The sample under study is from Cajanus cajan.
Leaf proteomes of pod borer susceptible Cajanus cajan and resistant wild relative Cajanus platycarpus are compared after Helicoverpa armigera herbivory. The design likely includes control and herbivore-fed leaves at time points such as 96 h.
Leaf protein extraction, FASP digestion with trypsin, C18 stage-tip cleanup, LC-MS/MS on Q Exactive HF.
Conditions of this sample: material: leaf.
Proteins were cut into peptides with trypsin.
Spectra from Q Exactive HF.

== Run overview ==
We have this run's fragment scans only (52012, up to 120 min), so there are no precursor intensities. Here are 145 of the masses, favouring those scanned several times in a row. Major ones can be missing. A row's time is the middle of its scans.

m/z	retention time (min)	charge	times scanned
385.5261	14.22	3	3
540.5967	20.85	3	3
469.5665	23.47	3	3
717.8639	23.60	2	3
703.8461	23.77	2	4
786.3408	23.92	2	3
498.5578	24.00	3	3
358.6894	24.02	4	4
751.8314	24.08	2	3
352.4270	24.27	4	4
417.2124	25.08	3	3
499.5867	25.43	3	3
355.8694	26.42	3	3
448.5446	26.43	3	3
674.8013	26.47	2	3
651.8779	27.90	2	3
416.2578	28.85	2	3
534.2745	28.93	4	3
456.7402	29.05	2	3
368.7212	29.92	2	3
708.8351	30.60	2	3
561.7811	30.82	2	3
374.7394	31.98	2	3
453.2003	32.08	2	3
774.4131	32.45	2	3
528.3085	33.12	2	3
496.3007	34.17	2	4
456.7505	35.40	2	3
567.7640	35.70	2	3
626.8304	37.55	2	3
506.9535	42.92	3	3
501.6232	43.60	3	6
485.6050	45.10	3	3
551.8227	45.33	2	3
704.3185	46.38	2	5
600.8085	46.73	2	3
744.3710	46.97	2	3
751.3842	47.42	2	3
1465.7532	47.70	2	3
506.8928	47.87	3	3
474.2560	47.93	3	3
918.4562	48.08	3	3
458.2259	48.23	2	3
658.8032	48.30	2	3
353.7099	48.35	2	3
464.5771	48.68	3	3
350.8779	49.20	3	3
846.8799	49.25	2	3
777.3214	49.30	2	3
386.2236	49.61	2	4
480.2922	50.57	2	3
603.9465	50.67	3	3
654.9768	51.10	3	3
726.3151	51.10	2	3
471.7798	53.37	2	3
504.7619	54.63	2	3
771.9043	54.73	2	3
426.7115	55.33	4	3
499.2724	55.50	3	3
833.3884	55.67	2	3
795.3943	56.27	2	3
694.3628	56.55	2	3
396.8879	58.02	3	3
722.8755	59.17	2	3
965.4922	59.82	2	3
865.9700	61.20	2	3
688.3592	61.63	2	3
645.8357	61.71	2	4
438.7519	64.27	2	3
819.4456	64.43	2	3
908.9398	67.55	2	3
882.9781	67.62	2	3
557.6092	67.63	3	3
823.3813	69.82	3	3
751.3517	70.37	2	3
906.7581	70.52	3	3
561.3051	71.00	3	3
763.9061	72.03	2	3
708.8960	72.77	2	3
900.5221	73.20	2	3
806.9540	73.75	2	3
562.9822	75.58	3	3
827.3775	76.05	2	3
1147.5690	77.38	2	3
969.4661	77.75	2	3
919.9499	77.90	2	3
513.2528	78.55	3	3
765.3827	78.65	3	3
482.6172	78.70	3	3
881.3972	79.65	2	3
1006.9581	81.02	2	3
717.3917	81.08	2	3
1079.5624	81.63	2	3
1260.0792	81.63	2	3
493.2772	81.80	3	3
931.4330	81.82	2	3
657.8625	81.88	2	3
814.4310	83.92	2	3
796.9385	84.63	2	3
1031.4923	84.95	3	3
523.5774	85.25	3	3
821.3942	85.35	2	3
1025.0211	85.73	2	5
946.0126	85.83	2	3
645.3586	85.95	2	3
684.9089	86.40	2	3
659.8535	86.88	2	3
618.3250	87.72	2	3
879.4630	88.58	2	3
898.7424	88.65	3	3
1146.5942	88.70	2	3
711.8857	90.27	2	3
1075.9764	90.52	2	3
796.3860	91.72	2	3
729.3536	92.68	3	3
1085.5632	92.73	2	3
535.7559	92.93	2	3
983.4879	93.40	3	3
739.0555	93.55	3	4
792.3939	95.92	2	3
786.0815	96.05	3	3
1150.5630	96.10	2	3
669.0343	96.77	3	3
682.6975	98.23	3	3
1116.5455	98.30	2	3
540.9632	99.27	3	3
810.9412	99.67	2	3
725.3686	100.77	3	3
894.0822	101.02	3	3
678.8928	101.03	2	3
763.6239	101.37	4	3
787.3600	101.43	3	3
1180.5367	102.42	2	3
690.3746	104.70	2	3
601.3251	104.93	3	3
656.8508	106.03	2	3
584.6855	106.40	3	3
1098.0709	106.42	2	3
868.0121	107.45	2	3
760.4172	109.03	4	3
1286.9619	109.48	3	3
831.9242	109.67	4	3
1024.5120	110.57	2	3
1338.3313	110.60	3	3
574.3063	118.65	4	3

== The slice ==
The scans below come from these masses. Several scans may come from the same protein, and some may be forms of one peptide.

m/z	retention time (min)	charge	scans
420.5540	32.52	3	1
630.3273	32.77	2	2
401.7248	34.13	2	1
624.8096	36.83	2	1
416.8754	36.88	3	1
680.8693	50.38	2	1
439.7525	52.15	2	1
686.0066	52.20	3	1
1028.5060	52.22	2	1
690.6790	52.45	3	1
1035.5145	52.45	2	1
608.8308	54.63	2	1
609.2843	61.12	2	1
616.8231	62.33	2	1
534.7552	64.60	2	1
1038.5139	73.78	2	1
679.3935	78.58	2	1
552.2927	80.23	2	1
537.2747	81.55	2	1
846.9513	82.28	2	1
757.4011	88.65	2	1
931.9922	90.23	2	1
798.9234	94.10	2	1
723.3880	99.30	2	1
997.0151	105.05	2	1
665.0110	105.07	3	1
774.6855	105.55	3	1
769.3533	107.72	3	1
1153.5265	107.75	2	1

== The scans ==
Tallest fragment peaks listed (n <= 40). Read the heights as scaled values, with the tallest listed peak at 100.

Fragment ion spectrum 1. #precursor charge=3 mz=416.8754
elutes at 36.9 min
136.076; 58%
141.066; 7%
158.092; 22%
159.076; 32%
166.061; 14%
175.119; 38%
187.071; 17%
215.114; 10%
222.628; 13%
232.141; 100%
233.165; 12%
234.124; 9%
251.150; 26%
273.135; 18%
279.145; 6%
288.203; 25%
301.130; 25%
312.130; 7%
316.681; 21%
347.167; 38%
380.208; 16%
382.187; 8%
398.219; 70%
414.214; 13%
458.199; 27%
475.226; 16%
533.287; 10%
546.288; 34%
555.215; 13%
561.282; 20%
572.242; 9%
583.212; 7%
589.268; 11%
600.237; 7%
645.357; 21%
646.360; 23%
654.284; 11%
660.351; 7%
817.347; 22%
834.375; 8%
Rank 1: FIHYVNQDGR
Certainty: 99%
From: Alpha-mannosidase (KK1_037048, A0A151RGK0)
Fragment assignments: 175.119 [y1], 232.141 [y2], 347.167 [y3], 475.226 [y4], 589.268 [y5], 398.219 [b3], 561.282 [b4], 660.351 [b5], 158.092 [y1-NH3], 215.114 [y2-NH3], 458.199 [y4-NH3], 572.242 [y5-NH3], 834.375 [y7-NH3], 380.208 [b3-H2O], 233.165 [a2], 533.287 [a4], 251.150 [internal-IH], 273.135 [internal-HY-CO], 301.130 [internal-HY], 414.214 [internal-IHY], 136.076 [Y immonium]

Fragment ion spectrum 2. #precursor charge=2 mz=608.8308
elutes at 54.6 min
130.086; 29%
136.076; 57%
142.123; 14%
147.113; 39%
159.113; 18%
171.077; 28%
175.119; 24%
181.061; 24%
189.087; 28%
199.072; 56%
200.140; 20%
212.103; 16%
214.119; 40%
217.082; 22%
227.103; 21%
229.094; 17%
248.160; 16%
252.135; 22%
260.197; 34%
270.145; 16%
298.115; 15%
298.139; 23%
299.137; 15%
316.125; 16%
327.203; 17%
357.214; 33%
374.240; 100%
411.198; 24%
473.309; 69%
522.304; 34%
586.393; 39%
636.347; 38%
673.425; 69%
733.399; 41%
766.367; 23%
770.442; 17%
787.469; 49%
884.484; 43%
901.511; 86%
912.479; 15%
Rank 1: ESVNNSLVNLK
Certainty: 99%
From: Carbonic anhydrase (KK1_025603, A0A151SCH4)
Fragment assignments: 147.113 [y1], 260.197 [y2], 374.240 [y3], 473.309 [y4], 586.393 [y5], 673.425 [y6], 787.469 [y7], 901.511 [y8], 217.082 [b2], 130.086 [y1-NH3], 357.214 [y3-NH3], 770.442 [y7-NH3], 884.484 [y8-NH3], 199.072 [b2-H2O], 298.139 [b3-H2O], 189.087 [a2], 214.119 [internal-VN], 229.094 [internal-NN], 298.115 [internal-NNS-H2O], 316.125 [internal-NNS], 327.203 [internal-LVN]

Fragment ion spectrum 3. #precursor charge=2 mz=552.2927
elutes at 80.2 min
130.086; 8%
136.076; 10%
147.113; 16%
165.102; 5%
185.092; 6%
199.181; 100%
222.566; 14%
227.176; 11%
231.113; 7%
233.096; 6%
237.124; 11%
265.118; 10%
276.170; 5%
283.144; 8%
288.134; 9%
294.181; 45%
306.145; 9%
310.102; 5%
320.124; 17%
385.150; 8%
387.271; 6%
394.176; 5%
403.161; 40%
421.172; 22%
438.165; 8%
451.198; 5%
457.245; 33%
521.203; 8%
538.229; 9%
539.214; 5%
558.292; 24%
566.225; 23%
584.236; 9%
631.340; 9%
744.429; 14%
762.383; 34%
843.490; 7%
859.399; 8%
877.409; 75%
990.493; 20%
Rank 1: IIDGFTYFK
Certainty: 99%
From: Carbonic anhydrase (KK1_025603, A0A151SCH4)
Fragment assignments: 147.113 [y1], 294.181 [y2], 457.245 [y3], 558.292 [y4], 762.383 [y6], 877.409 [y7], 990.493 [y8], 227.176 [b2], 130.086 [y1-NH3], 276.170 [y2-H2O], 859.399 [y7-H2O], 199.181 [a2], 237.124 [internal-TY-CO], 265.118 [internal-TY], 288.134 [internal-GFT-H2O], 306.145 [internal-GFT], 320.124 [internal-DGF], 421.172 [internal-DGFT], 136.076 [Y immonium]

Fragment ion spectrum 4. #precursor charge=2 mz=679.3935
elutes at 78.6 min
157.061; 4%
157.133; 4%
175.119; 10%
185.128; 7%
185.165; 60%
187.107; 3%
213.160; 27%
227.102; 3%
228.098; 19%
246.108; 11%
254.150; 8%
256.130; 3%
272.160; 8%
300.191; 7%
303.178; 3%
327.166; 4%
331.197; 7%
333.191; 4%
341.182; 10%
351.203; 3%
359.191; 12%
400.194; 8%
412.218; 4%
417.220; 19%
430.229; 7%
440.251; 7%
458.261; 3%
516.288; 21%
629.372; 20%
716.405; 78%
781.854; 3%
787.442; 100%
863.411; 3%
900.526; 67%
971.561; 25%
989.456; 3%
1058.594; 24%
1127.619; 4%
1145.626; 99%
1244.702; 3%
Rank 1: LVSSALASLVNQR
Certainty: 99%
From: Alpha-mannosidase (KK1_037048, A0A151RGK0)
Fragment assignments: 175.119 [y1], 303.178 [y2], 417.220 [y3], 516.288 [y4], 629.372 [y5], 716.405 [y6], 787.442 [y7], 900.526 [y8], 971.561 [y9], 1058.594 [y10], 1145.626 [y11], 1244.702 [y12], 213.160 [b2], 300.191 [b3], 458.261 [b5], 400.194 [y3-NH3], 1127.619 [y11-H2O], 440.251 [b5-H2O], 185.165 [a2], 157.133 [internal-AL-CO], 185.128 [internal-AL], 187.107 [internal-VS], 228.098 [internal-SSA-H2O], 246.108 [internal-SSA], 254.150 [internal-SAL-H2O], 272.160 [internal-SAL], 359.191 [internal-SSAL]

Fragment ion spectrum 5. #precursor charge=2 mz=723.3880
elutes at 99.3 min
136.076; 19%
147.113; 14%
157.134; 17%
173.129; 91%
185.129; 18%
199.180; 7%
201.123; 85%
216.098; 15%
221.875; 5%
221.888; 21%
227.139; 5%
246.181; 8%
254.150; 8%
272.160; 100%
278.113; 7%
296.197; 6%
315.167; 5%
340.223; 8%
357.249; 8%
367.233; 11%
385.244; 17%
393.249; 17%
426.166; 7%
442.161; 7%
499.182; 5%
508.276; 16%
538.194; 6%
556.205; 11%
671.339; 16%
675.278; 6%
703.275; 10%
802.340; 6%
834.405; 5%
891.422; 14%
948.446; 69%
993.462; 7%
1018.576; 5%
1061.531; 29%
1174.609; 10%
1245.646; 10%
Rank 1: SIALLGGYYDFVK
Certainty: 99%
From: Carbonic anhydrase (KK1_025603, A0A151SCH4)
Fragment assignments: 147.113 [y1], 246.181 [y2], 393.249 [y3], 508.276 [y4], 671.339 [y5], 834.405 [y6], 891.422 [y7], 948.446 [y8], 1061.531 [y9], 1174.609 [y10], 1245.646 [y11], 201.123 [b2], 272.160 [b3], 385.244 [b4], 254.150 [b3-H2O], 367.233 [b4-H2O], 173.129 [a2], 357.249 [a4], 157.134 [internal-IA-CO], 185.129 [internal-IA], 278.113 [internal-GGY], 426.166 [internal-YDF], 442.161 [internal-YYD], 499.182 [internal-GYYD], 136.076 [Y immonium]

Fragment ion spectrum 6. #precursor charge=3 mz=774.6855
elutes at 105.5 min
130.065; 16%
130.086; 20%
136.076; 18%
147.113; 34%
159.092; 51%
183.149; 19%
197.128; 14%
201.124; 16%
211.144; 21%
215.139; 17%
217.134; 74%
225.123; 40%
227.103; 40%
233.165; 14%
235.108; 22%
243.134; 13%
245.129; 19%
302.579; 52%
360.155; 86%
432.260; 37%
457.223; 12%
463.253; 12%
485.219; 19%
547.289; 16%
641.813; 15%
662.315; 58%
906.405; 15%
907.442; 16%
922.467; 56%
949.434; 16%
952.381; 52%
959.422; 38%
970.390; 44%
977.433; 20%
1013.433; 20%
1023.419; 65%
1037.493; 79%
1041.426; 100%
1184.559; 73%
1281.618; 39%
Rank 1: LM(ox)SHPEDGSAPFDFIDDWVK
Certainty: 98%
From: Carbonic anhydrase (KK1_025603, A0A151SCH4)
Fragment assignments: 147.113 [y1], 432.260 [y3], 547.289 [y4], 662.315 [y5], 922.467 [y7], 1037.493 [y8], 1184.559 [y9], 1281.618 [y10], 485.219 [b4], 970.390 [b9], 1041.426 [b10], 130.086 [y1-NH3], 197.128 [b2-CH4SO], 952.381 [b9-H2O], 977.433 [b10-CH4SO], 1023.419 [b10-H2O], 457.223 [a4], 1013.433 [a10], 217.134 [internal-PF-CO], 227.103 [internal-PE], 245.129 [internal-PF], 360.155 [internal-PFD], 159.092 [W immonium]

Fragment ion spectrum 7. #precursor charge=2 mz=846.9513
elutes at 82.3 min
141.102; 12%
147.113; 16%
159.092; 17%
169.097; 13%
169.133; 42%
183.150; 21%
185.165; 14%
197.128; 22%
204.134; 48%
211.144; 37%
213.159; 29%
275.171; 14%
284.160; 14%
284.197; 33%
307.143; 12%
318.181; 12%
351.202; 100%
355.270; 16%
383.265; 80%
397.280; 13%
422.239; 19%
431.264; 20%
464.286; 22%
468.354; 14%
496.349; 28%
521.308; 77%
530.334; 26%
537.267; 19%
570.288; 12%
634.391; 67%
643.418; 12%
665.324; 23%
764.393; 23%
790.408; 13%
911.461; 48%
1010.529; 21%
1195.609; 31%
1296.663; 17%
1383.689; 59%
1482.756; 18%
Rank 1: IPVSTGQVFVQDFAGK
Certainty: 99%
From: Alpha-mannosidase (KK1_037048, A0A151RGK0)
Fragment assignments: 147.113 [y1], 204.134 [y2], 275.171 [y3], 422.239 [y4], 537.267 [y5], 665.324 [y6], 764.393 [y7], 911.461 [y8], 1010.529 [y9], 1195.609 [y11], 1296.663 [y12], 1383.689 [y13], 1482.756 [y14], 790.408 [y15(2+)], 211.144 [b2], 183.150 [a2], 284.160 [internal-PVS], 570.288 [internal-PVSTGQ]

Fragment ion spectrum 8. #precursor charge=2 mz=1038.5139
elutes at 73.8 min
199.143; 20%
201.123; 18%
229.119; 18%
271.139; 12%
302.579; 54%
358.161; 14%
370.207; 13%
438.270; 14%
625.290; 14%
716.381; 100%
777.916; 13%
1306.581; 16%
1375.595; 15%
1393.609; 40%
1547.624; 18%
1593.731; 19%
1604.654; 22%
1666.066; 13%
Rank 1: VVGNISISC(cam)SVEDPIETEK
Certainty: 90%
From: Phosphatidylserine decarboxylase proenzyme 2 (PSD2, A0A151T7X0)
Fragment assignments: 716.381 [y6], 1306.581 [y11], 1393.609 [y12], 1593.731 [y14], 199.143 [b2], 370.207 [b4], 1375.595 [y12-H2O], 201.123 [internal-IS], 229.119 [internal-VE], 271.139 [internal-VGN]

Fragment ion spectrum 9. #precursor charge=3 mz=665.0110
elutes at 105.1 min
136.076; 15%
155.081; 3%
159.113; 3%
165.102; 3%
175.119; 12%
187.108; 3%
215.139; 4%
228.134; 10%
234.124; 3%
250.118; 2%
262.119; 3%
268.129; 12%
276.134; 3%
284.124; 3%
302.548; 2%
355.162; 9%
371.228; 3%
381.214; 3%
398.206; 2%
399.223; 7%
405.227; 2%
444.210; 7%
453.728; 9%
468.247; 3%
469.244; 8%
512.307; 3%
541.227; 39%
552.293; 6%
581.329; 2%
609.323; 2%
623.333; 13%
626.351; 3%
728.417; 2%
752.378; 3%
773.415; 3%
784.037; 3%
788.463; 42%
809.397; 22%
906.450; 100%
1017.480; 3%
Rank 1: VSPSTILNFQPGEAFMVR
Certainty: 90%
From: Carbonic anhydrase (KK1_025603, A0A151SCH4)
Fragment assignments: 175.119 [y1], 405.227 [y3], 552.293 [y4], 623.333 [y5], 752.378 [y6], 809.397 [y7], 906.450 [y8], 453.728 [y8(2+)], 187.108 [b2], 1017.480 [y9-NH3], 159.113 [a2], 155.081 [internal-PG], 215.139 [internal-TI], 228.134 [internal-LN], 234.124 [internal-NF-CO], 262.119 [internal-NF], 276.134 [internal-FQ], 284.124 [internal-PGE], 355.162 [internal-PGEA], 399.223 [internal-PSTI], 512.307 [internal-PSTIL], 626.351 [internal-PSTILN]

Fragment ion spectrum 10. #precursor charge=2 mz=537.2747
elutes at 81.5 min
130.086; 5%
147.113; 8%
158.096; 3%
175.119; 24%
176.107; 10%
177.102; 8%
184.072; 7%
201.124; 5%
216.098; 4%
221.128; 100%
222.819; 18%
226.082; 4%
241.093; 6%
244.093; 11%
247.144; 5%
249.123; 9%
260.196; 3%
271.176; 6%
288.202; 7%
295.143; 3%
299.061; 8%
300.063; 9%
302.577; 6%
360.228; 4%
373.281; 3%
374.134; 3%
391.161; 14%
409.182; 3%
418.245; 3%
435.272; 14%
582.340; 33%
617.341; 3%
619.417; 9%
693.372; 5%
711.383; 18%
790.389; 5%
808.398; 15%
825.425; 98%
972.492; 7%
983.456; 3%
Rank 1: TFNEFFIR
Certainty: 99%
From: Phosphatidylserine decarboxylase proenzyme 2 (PSD2, A0A151T7X0)
Fragment assignments: 175.119 [y1], 288.202 [y2], 435.272 [y3], 582.340 [y4], 711.383 [y5], 825.425 [y6], 972.492 [y7], 249.123 [b2], 271.176 [y2-NH3], 418.245 [y3-NH3], 693.372 [y5-H2O], 808.398 [y6-NH3], 221.128 [a2], 216.098 [internal-NE-CO], 226.082 [internal-NE-H2O], 244.093 [internal-NE], 295.143 [internal-FF], 391.161 [internal-FNE]

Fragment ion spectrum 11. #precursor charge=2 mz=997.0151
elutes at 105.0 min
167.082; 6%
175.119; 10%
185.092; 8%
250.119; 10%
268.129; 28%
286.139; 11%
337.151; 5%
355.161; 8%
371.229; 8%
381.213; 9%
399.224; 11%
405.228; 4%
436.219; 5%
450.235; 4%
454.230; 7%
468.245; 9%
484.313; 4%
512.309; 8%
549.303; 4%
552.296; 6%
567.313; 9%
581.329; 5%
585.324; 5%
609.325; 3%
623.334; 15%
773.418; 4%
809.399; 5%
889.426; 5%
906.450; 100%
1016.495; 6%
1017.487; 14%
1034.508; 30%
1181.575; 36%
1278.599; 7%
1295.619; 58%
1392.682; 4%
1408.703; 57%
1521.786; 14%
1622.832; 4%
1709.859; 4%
The same neutral mass as scan 9, in a different charge state and at about the same time. The peaks in common include that scan's y1, y3, y4, y5, y7 and y8.
Rank 1: VSPSTILNFQPGEAFMVR
Certainty: 99%
From: Carbonic anhydrase (KK1_025603, A0A151SCH4)
Fragment assignments: 175.119 [y1], 405.228 [y3], 552.296 [y4], 623.334 [y5], 809.399 [y7], 906.450 [y8], 1034.508 [y9], 1181.575 [y10], 1295.619 [y11], 1408.703 [y12], 1521.786 [y13], 1622.832 [y14], 1709.859 [y15], 585.324 [b6], 889.426 [y8-NH3], 1016.495 [y9-H2O], 1017.487 [y9-NH3], 1278.599 [y11-NH3], 454.230 [b5-H2O], 567.313 [b6-H2O], 167.082 [internal-SP-H2O], 185.092 [internal-SP], 268.129 [internal-PST-H2O], 286.139 [internal-PST], 355.161 [internal-PGEA], 399.224 [internal-PSTI], 512.309 [internal-PSTIL]

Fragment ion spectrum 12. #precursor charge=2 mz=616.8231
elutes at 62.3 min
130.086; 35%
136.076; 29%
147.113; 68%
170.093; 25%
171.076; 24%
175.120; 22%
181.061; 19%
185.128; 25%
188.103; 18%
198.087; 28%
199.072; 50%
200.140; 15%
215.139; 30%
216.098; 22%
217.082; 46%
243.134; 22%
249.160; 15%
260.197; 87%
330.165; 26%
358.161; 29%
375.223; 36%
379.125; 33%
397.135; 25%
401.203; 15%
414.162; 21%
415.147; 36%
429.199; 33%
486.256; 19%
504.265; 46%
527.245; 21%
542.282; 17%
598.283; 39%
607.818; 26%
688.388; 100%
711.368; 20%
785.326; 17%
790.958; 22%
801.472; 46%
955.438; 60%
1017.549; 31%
Rank 1: QSSELAIEDLK
Certainty: 99%
From: Carbonic anhydrase (KK1_025603, A0A151SCH4)
Fragment assignments: 147.113 [y1], 260.197 [y2], 375.223 [y3], 504.265 [y4], 688.388 [y6], 801.472 [y7], 1017.549 [y9], 216.098 [b2], 130.086 [y1-NH3], 486.256 [y4-H2O], 198.087 [b2-H2O], 199.072 [b2-NH3], 414.162 [b4-H2O], 415.147 [b4-NH3], 527.245 [b5-H2O], 598.283 [b6-H2O], 711.368 [b7-H2O], 955.438 [b9-H2O], 188.103 [a2], 607.818 [parent-H2O(2+)], 185.128 [internal-LA], 215.139 [internal-EL-CO], 217.082 [internal-SE], 243.134 [internal-EL], 330.165 [internal-SEL], 358.161 [internal-IED], 401.203 [internal-SELA], 429.199 [internal-AIED]

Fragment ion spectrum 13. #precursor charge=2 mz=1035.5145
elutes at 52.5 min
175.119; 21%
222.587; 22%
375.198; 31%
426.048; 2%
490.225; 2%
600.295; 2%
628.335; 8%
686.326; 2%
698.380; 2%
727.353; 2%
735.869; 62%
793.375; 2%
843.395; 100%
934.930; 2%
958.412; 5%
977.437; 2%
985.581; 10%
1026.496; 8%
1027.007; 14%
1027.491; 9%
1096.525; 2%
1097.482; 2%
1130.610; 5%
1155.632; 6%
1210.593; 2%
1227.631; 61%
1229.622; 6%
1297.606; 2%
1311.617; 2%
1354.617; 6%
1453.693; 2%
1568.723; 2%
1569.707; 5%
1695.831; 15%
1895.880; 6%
Rank 1: unassigned

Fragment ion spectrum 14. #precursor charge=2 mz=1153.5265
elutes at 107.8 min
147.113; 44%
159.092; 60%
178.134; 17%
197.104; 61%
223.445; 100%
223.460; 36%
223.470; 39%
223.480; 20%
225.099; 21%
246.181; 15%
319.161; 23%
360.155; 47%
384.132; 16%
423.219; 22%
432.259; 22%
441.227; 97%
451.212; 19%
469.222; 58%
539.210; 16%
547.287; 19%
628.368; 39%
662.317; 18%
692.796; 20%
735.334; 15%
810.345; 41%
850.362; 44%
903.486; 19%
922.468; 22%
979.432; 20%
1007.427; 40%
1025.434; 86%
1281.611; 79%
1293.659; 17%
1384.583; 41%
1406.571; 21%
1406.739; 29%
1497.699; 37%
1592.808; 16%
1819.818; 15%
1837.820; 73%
Compared with scan 6, this peptide measures about 16.00 Da lighter. Shared peaks include that scan's y1, y3, y4, y5, y7 and y10. Moved by the same mass: scan 6's b4 to 469.222, b10 to 1025.434.
Rank 1: LMSHPEDGSAPFDFIDDWVK
Certainty: 90%
From: Carbonic anhydrase (KK1_025603, A0A151SCH4)
Fragment assignments: 147.113 [y1], 246.181 [y2], 432.259 [y3], 547.287 [y4], 662.317 [y5], 922.468 [y7], 1281.611 [y10], 1837.820 [y16], 469.222 [b4], 810.345 [b7], 1025.434 [b10], 1384.583 [b13], 692.796 [b13(2+)], 1819.818 [y16-H2O], 979.432 [y17-NH3(2+)], 451.212 [b4-H2O], 1007.427 [b10-H2O], 441.227 [a4], 197.104 [internal-SH-CO], 225.099 [internal-SH], 360.155 [internal-PFD], 735.334 [internal-PFDFID], 159.092 [W immonium]

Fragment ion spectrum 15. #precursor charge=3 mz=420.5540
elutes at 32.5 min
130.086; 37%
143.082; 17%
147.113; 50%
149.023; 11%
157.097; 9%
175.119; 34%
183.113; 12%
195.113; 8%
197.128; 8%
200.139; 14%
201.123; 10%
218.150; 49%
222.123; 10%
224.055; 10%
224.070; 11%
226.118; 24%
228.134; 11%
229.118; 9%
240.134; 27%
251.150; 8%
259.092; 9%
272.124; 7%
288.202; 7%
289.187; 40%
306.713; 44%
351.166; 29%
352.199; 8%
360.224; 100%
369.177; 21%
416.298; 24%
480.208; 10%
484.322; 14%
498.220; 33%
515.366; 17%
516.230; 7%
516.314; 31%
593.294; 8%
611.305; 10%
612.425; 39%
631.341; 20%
Rank 1: EKEELDGVAAAK
Certainty: 99%
From: Carbonic anhydrase (KK1_025603, A0A151SCH4)
Fragment assignments: 147.113 [y1], 218.150 [y2], 289.187 [y3], 360.224 [y4], 516.314 [y6], 631.341 [y7], 516.230 [b4], 130.086 [y1-NH3], 200.139 [y2-H2O], 201.123 [y2-NH3], 240.134 [b2-H2O], 369.177 [b3-H2O], 498.220 [b4-H2O], 611.305 [b5-H2O], 143.082 [internal-AA], 157.097 [internal-GV], 228.134 [internal-GVA], 229.118 [internal-LD], 259.092 [internal-EE], 272.124 [internal-DGV]

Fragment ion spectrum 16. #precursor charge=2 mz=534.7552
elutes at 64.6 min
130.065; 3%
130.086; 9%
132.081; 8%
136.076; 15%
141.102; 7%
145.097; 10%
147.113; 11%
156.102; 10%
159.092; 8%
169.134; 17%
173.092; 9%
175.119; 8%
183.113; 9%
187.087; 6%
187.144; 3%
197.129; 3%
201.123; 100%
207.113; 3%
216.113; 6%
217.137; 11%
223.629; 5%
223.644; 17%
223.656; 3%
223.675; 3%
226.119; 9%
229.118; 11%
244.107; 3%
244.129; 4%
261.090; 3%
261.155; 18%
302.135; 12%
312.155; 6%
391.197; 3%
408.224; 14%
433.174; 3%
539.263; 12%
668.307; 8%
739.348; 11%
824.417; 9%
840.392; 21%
Rank 1: DITAEMFNK
Certainty: 99%
From: Vesicle-associated membrane protein-associated protein C16G5.05c (KK1_001562, A0A151SKK4)
Fragment assignments: 147.113 [y1], 261.155 [y2], 408.224 [y3], 539.263 [y4], 668.307 [y5], 739.348 [y6], 840.392 [y7], 229.118 [b2], 130.086 [y1-NH3], 244.129 [y2-NH3], 391.197 [y3-NH3], 312.155 [b3-H2O], 201.123 [a2], 145.097 [internal-TA-CO], 173.092 [internal-TA], 261.090 [internal-EM], 302.135 [internal-TAE], 433.174 [internal-TAEM]

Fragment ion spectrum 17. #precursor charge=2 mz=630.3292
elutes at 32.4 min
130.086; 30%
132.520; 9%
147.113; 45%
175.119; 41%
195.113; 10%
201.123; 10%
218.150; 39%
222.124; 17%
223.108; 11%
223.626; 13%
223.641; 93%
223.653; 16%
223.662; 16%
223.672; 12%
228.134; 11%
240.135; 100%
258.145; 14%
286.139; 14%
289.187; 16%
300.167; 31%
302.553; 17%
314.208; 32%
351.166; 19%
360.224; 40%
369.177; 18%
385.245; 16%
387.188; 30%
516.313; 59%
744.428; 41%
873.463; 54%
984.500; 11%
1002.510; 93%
Same neutral mass as scan 15, at another charge and at about the same time. Shared peaks include scan 15's y1, y2, y3, y4 and y6.
Rank 1: EKEELDGVAAAK
Certainty: 99%
From: Carbonic anhydrase (KK1_025603, A0A151SCH4)
Fragment assignments: 147.113 [y1], 218.150 [y2], 289.187 [y3], 360.224 [y4], 516.313 [y6], 744.428 [y8], 873.463 [y9], 1002.510 [y10], 258.145 [b2], 387.188 [b3], 130.086 [y1-NH3], 201.123 [y2-NH3], 984.500 [y10-H2O], 240.135 [b2-H2O], 369.177 [b3-H2O], 228.134 [internal-GVA], 286.139 [internal-LDG]

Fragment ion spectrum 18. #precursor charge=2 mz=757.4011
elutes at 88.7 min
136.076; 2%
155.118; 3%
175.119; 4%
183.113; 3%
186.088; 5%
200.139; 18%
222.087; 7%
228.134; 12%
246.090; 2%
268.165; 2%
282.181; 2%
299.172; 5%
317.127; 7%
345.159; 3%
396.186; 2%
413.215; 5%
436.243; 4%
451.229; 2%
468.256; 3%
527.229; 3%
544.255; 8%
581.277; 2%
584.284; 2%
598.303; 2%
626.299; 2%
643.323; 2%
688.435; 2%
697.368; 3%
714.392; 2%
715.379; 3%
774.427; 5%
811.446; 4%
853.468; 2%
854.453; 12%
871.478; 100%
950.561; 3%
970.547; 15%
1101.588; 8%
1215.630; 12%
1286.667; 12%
Rank 1: NIANMVPPFNQLR
Certainty: 99%
From: Carbonic anhydrase (KK1_025603, A0A151SCH4)
Fragment assignments: 175.119 [y1], 774.427 [y6], 871.478 [y7], 436.243 [y7(2+)], 970.547 [y8], 1101.588 [y9], 1215.630 [y10], 1286.667 [y11], 228.134 [b2], 299.172 [b3], 413.215 [b4], 544.255 [b5], 643.323 [b6], 854.453 [y7-NH3], 396.186 [b4-NH3], 527.229 [b5-NH3], 626.299 [b6-NH3], 200.139 [a2], 186.088 [internal-AN], 246.090 [internal-NM], 317.127 [internal-ANM], 345.159 [internal-NMV], 584.284 [internal-PPFNQ], 697.368 [internal-PPFNQL]

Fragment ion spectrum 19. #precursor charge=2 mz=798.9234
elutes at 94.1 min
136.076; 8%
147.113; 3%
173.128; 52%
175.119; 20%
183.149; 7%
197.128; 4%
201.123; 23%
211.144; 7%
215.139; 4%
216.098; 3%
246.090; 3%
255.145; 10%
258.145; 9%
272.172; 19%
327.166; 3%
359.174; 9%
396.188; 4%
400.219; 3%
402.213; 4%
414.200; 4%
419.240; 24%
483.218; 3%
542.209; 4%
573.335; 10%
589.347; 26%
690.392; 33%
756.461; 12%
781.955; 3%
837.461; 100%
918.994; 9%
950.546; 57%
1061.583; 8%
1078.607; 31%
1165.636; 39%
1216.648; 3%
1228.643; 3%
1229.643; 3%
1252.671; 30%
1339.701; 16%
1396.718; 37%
Rank 1: SLGSSSQIFTGIFPR
Certainty: 99%
From: Alpha-mannosidase (KK1_037048, A0A151RGK0)
Fragment assignments: 175.119 [y1], 272.172 [y2], 419.240 [y3], 589.347 [y5], 690.392 [y6], 837.461 [y7], 950.546 [y8], 1078.607 [y9], 1165.636 [y10], 1252.671 [y11], 1339.701 [y12], 1396.718 [y13], 201.123 [b2], 258.145 [b3], 255.145 [y2-NH3], 402.213 [y3-NH3], 1061.583 [y9-NH3], 327.166 [b4-H2O], 414.200 [b5-H2O], 173.128 [a2], 216.098 [internal-SQ]

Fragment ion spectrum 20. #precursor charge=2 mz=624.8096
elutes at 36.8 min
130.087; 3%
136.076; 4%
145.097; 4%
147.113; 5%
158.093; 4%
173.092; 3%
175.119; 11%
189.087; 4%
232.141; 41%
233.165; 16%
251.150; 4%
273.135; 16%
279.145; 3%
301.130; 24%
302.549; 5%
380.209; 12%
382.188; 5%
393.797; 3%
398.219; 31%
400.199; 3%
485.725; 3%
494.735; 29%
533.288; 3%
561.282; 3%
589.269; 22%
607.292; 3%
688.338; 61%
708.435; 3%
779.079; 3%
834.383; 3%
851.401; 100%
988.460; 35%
The same neutral mass as scan 1, at another charge and at about the same time. The peaks in common include that scan's b3, b4, y1, y2 and y5.
Rank 1: FIHYVNQDGR
Certainty: 99%
From: Alpha-mannosidase (KK1_037048, A0A151RGK0)
Fragment assignments: 175.119 [y1], 232.141 [y2], 589.269 [y5], 688.338 [y6], 851.401 [y7], 988.460 [y8], 494.735 [y8(2+)], 398.219 [b3], 561.282 [b4], 158.093 [y1-NH3], 485.725 [y8-H2O(2+)], 380.209 [b3-H2O], 233.165 [a2], 533.288 [a4], 251.150 [internal-IH], 273.135 [internal-HY-CO], 301.130 [internal-HY], 400.199 [internal-HYV], 136.076 [Y immonium]

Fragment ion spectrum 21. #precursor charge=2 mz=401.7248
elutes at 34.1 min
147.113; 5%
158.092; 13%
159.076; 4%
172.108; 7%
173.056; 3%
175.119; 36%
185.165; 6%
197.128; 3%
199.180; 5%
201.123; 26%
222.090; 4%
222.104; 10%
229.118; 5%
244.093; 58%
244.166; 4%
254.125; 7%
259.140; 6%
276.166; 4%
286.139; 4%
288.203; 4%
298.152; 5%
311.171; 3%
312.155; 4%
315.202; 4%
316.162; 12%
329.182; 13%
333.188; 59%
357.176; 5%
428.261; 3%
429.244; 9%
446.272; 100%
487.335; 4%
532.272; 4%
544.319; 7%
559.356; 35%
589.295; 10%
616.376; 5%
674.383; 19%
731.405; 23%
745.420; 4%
Rank 1: NELASLR
Certainty: 40%
Also possible: something unlisted (60%)
From: BZIP domain-containing protein (KK1_040853, A0A151R613), if the peptide is right
Fragment assignments: 175.119 [y1], 288.203 [y2], 446.272 [y4], 559.356 [y5], 244.093 [b2], 357.176 [b3], 158.092 [y1-NH3], 428.261 [y4-H2O], 429.244 [y4-NH3], 329.182 [a3], 159.076 [internal-AS], 201.123 [internal-SL]

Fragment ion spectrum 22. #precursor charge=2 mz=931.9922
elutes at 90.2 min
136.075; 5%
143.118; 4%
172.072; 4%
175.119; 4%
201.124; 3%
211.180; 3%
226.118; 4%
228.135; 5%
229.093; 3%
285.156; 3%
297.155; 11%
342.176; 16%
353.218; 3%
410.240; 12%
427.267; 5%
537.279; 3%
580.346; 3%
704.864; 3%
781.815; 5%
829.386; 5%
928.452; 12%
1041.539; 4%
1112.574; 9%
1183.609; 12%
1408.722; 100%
Rank 1: no peptide assigned

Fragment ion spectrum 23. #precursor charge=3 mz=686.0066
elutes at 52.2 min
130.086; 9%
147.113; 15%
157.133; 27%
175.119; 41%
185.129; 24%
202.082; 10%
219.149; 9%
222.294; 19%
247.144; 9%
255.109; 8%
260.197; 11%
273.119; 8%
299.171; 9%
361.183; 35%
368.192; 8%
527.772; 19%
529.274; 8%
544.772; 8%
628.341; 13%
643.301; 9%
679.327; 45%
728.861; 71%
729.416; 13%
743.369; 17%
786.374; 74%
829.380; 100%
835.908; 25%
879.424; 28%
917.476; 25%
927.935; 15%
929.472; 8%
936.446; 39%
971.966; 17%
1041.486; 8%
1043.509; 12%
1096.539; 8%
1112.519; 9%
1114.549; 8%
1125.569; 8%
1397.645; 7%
Rank 1: LANSVDVGSLRDPQQDADR
Certainty: 99%
From: Cytochrome b-c1 complex subunit Rieske, mitochondrial (KK1_026970, A0A151S8Q3)
Fragment assignments: 175.119 [y1], 361.183 [y3], 829.380 [y7], 679.327 [y12(2+)], 728.861 [y13(2+)], 786.374 [y14(2+)], 835.908 [y15(2+)], 879.424 [y16(2+)], 936.446 [y17(2+)], 971.966 [y18(2+)], 185.129 [b2], 299.171 [b3], 273.119 [y2-NH3], 927.935 [y17-NH3(2+)], 368.192 [b4-H2O], 157.133 [a2], 202.082 [internal-NS]

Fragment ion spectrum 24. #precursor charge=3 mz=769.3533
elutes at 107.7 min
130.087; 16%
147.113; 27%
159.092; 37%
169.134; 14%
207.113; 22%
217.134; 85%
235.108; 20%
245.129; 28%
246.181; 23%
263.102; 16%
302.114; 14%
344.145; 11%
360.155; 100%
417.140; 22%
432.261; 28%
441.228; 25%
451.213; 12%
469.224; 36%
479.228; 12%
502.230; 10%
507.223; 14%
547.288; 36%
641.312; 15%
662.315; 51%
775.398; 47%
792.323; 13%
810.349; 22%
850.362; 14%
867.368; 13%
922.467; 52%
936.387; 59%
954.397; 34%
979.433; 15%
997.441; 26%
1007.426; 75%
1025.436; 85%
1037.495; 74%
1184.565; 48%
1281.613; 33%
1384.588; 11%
Same neutral mass as scan 14, at another charge and at about the same time. The peaks in common include scan 14's b13, y1, y2, y3, y4, y5, y7 and y10.
Rank 1: LMSHPEDGSAPFDFIDDWVK
Certainty: 99%
From: Carbonic anhydrase (KK1_025603, A0A151SCH4)
Fragment assignments: 147.113 [y1], 246.181 [y2], 432.261 [y3], 547.288 [y4], 662.315 [y5], 775.398 [y6], 922.467 [y7], 1037.495 [y8], 1184.565 [y9], 1281.613 [y10], 641.312 [y10(2+)], 245.129 [b2], 469.224 [b4], 810.349 [b7], 867.368 [b8], 954.397 [b9], 1025.436 [b10], 1384.588 [b13], 130.087 [y1-NH3], 979.433 [y17-NH3(2+)], 451.213 [b4-H2O], 936.387 [b9-H2O], 1007.426 [b10-H2O], 441.228 [a4], 997.441 [a10], 235.108 [internal-FD-CO], 263.102 [internal-FD], 302.114 [internal-DW], 344.145 [internal-IDD], 360.155 [internal-PFD], 417.140 [internal-DDW], 507.223 [internal-PFDF], 159.092 [W immonium]

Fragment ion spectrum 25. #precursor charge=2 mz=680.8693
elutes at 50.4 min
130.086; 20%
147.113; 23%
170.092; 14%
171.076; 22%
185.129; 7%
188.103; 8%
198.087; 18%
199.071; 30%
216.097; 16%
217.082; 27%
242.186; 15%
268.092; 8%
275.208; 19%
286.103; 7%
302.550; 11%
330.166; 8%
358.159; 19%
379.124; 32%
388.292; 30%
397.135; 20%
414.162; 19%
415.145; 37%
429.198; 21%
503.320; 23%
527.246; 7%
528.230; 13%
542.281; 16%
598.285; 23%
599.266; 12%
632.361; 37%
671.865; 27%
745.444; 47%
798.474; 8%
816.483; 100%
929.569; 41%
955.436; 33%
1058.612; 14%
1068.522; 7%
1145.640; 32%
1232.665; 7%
Relative to scan 12, this peptide measures about 128.09 Da heavier. The peaks in common include that scan's b2 and y1. Shifted by that mass: scan 12's y2 to 388.292 (y3 here), y3 to 503.320 (y4 here), y4 to 632.361 (y5 here), y6 to 816.483 (y7 here), y7 to 929.569 (y8 here).
Rank 1: QSSELAIEDLKK
Certainty: 99%
From: Carbonic anhydrase (KK1_025603, A0A151SCH4)
Fragment assignments: 147.113 [y1], 275.208 [y2], 388.292 [y3], 503.320 [y4], 632.361 [y5], 745.444 [y6], 816.483 [y7], 929.569 [y8], 1058.612 [y9], 1145.640 [y10], 1232.665 [y11], 216.097 [b2], 130.086 [y1-NH3], 798.474 [y7-H2O], 198.087 [b2-H2O], 199.071 [b2-NH3], 286.103 [b3-NH3], 414.162 [b4-H2O], 415.145 [b4-NH3], 527.246 [b5-H2O], 528.230 [b5-NH3], 598.285 [b6-H2O], 599.266 [b6-NH3], 955.436 [b9-H2O], 1068.522 [b10-H2O], 188.103 [a2], 671.865 [parent-H2O(2+)], 185.129 [internal-LA], 217.082 [internal-SE], 242.186 [internal-LK], 330.166 [internal-SEL], 358.159 [internal-IED], 429.198 [internal-AIED]

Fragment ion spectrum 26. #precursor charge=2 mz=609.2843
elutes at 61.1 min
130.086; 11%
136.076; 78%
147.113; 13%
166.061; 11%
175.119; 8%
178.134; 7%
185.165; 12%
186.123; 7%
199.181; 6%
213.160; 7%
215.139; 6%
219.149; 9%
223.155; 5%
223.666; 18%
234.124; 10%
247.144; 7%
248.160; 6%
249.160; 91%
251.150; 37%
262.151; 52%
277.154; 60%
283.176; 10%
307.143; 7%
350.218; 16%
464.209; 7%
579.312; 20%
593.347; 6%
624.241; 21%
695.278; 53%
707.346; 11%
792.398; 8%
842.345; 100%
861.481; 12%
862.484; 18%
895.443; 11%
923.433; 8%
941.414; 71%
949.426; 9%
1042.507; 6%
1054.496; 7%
Rank 1: YLVFAC(cam)SDSR
Certainty: 99%
From: Carbonic anhydrase (KK1_025603, A0A151SCH4)
Fragment assignments: 175.119 [y1], 262.151 [y2], 464.209 [y4], 624.241 [y5], 695.278 [y6], 842.345 [y7], 941.414 [y8], 1054.496 [y9], 277.154 [b2], 249.160 [a2], 185.165 [internal-LV-CO], 213.160 [internal-LV], 219.149 [internal-VF-CO], 247.144 [internal-VF], 136.076 [Y immonium]

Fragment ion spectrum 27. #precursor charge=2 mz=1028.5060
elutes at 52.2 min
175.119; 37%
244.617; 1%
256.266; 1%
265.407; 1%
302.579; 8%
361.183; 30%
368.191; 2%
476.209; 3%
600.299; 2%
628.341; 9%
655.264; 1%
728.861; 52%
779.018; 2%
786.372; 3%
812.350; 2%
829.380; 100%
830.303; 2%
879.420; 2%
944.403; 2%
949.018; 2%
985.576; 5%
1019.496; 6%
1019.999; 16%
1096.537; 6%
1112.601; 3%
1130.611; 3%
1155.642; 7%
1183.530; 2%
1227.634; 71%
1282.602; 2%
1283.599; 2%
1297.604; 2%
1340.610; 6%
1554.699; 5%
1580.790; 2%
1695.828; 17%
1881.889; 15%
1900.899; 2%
The same neutral mass as scan 23, at another charge and at about the same time. Recurring here: scan 23's y1, y3, y7, y13(2+), y14(2+) and y16(2+).
Rank 1: LANSVDVGSLRDPQQDADR
Certainty: 90%
From: Cytochrome b-c1 complex subunit Rieske, mitochondrial (KK1_026970, A0A151S8Q3)
Fragment assignments: 175.119 [y1], 361.183 [y3], 476.209 [y4], 829.380 [y7], 944.403 [y8], 728.861 [y13(2+)], 786.372 [y14(2+)], 879.420 [y16(2+)], 600.299 [b6], 1112.601 [b11], 1227.634 [b12], 1580.790 [b15], 1695.828 [b16], 1881.889 [b18], 812.350 [y7-NH3], 1282.602 [y11-H2O], 1283.599 [y11-NH3], 1340.610 [y12-NH3], 1554.699 [y14-NH3], 368.191 [b4-H2O], 1019.496 [parent-H2O(2+)], 1019.999 [parent-NH3(2+)], 655.264 [internal-PQQDAD]

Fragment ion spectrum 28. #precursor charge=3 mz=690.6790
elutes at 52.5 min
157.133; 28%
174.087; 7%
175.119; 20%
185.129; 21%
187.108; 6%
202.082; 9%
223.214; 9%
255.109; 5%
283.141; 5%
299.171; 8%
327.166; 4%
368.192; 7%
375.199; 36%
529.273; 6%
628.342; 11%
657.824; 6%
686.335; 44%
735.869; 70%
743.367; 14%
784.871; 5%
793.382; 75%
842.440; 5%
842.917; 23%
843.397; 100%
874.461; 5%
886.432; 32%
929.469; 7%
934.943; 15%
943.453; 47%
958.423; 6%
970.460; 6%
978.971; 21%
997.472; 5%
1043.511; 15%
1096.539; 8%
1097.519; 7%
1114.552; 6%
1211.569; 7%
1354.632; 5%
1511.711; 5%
Rank 1: unidentified

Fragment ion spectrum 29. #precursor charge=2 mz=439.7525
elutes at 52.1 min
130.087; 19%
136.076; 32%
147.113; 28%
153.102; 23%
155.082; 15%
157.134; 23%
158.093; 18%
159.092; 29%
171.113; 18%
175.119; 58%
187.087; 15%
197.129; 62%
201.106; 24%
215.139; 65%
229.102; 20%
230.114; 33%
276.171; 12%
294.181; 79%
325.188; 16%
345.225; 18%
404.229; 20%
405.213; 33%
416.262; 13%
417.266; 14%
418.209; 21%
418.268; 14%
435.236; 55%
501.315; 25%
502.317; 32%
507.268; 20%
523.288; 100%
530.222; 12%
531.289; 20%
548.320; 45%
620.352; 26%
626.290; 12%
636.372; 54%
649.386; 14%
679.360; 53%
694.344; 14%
Rank 1: EIITQFK
Certainty: 80%
Also possible: something unlisted (20%)
From: Alpha-mannosidase (KK1_037048, A0A151RGK0), if the peptide is right
Fragment assignments: 147.113 [y1], 294.181 [y2], 523.288 [y4], 636.372 [y5], 130.087 [y1-NH3], 276.171 [y2-H2O], 404.229 [y3-H2O], 405.213 [y3-NH3], 215.139 [a2]

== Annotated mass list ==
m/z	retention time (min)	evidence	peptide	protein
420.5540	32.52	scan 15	EKEELDGVAAAK	Carbonic anhydrase (A0A151SCH4)
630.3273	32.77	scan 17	EKEELDGVAAAK	Carbonic anhydrase (A0A151SCH4)
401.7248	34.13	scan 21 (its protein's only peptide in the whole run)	NELASLR (only a guess)	BZIP domain-containing protein (A0A151R613), if the peptide is right (rests on one peptide)
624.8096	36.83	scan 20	FIHYVNQDGR	Alpha-mannosidase (A0A151RGK0)
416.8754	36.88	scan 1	FIHYVNQDGR	Alpha-mannosidase (A0A151RGK0)
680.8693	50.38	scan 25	QSSELAIEDLKK	Carbonic anhydrase (A0A151SCH4)
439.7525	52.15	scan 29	EIITQFK (uncertain)	Alpha-mannosidase (A0A151RGK0), if the peptide is right
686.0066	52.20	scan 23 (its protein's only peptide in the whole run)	LANSVDVGSLRDPQQDADR	Cytochrome b-c1 complex subunit Rieske, mitochondrial (A0A151S8Q3) (rests on one peptide)
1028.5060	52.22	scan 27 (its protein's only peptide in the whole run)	LANSVDVGSLRDPQQDADR	Cytochrome b-c1 complex subunit Rieske, mitochondrial (A0A151S8Q3) (rests on one peptide)
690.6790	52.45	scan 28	not assigned	-
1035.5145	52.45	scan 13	not assigned	-
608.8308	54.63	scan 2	ESVNNSLVNLK	Carbonic anhydrase (A0A151SCH4)
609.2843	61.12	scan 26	YLVFAC(cam)SDSR	Carbonic anhydrase (A0A151SCH4)
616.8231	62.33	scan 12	QSSELAIEDLK	Carbonic anhydrase (A0A151SCH4)
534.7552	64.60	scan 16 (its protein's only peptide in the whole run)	DITAEMFNK	Vesicle-associated membrane protein-associated protein C16G5.05c (A0A151SKK4) (rests on one peptide)
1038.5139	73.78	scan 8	VVGNISISC(cam)SVEDPIETEK	PSD2
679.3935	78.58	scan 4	LVSSALASLVNQR	Alpha-mannosidase (A0A151RGK0)
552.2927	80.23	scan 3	IIDGFTYFK	Carbonic anhydrase (A0A151SCH4)
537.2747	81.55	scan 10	TFNEFFIR	PSD2
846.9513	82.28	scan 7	IPVSTGQVFVQDFAGK	Alpha-mannosidase (A0A151RGK0)
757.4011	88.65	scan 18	NIANMVPPFNQLR	Carbonic anhydrase (A0A151SCH4)
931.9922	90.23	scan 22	not assigned	-
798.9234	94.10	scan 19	SLGSSSQIFTGIFPR	Alpha-mannosidase (A0A151RGK0)
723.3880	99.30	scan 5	SIALLGGYYDFVK	Carbonic anhydrase (A0A151SCH4)
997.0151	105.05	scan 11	VSPSTILNFQPGEAFMVR	Carbonic anhydrase (A0A151SCH4)
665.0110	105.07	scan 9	VSPSTILNFQPGEAFMVR	Carbonic anhydrase (A0A151SCH4)
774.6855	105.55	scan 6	LM(ox)SHPEDGSAPFDFIDDWVK	Carbonic anhydrase (A0A151SCH4)
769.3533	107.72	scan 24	LMSHPEDGSAPFDFIDDWVK	Carbonic anhydrase (A0A151SCH4)
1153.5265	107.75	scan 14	LMSHPEDGSAPFDFIDDWVK	Carbonic anhydrase (A0A151SCH4)

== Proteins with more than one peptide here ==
- Scans 1, 4, 7, 19 and 20: 4 peptides of Alpha-mannosidase (KK1_037048, A0A151RGK0). These scans cover residues 216-230, 306-315, 437-449 and 494-509 of its 1015 residues. Scan 29 may belong here too.
- Scans 2, 3, 5, 6, 9, 11, 12, 14, 15, 17, 18, 24, 25 and 26: 10 peptides of Carbonic anhydrase (KK1_025603, A0A151SCH4). These scans cover residues 4-15, 19-30, 53-61, 83-123, 157-176, 204-214 and 227-239 of its 262 residues.
- Scans 8 and 10: 2 peptides of Phosphatidylserine decarboxylase proenzyme 2 (PSD2, A0A151T7X0). These scans cover residues 157-175 and 412-419 of its 652 residues.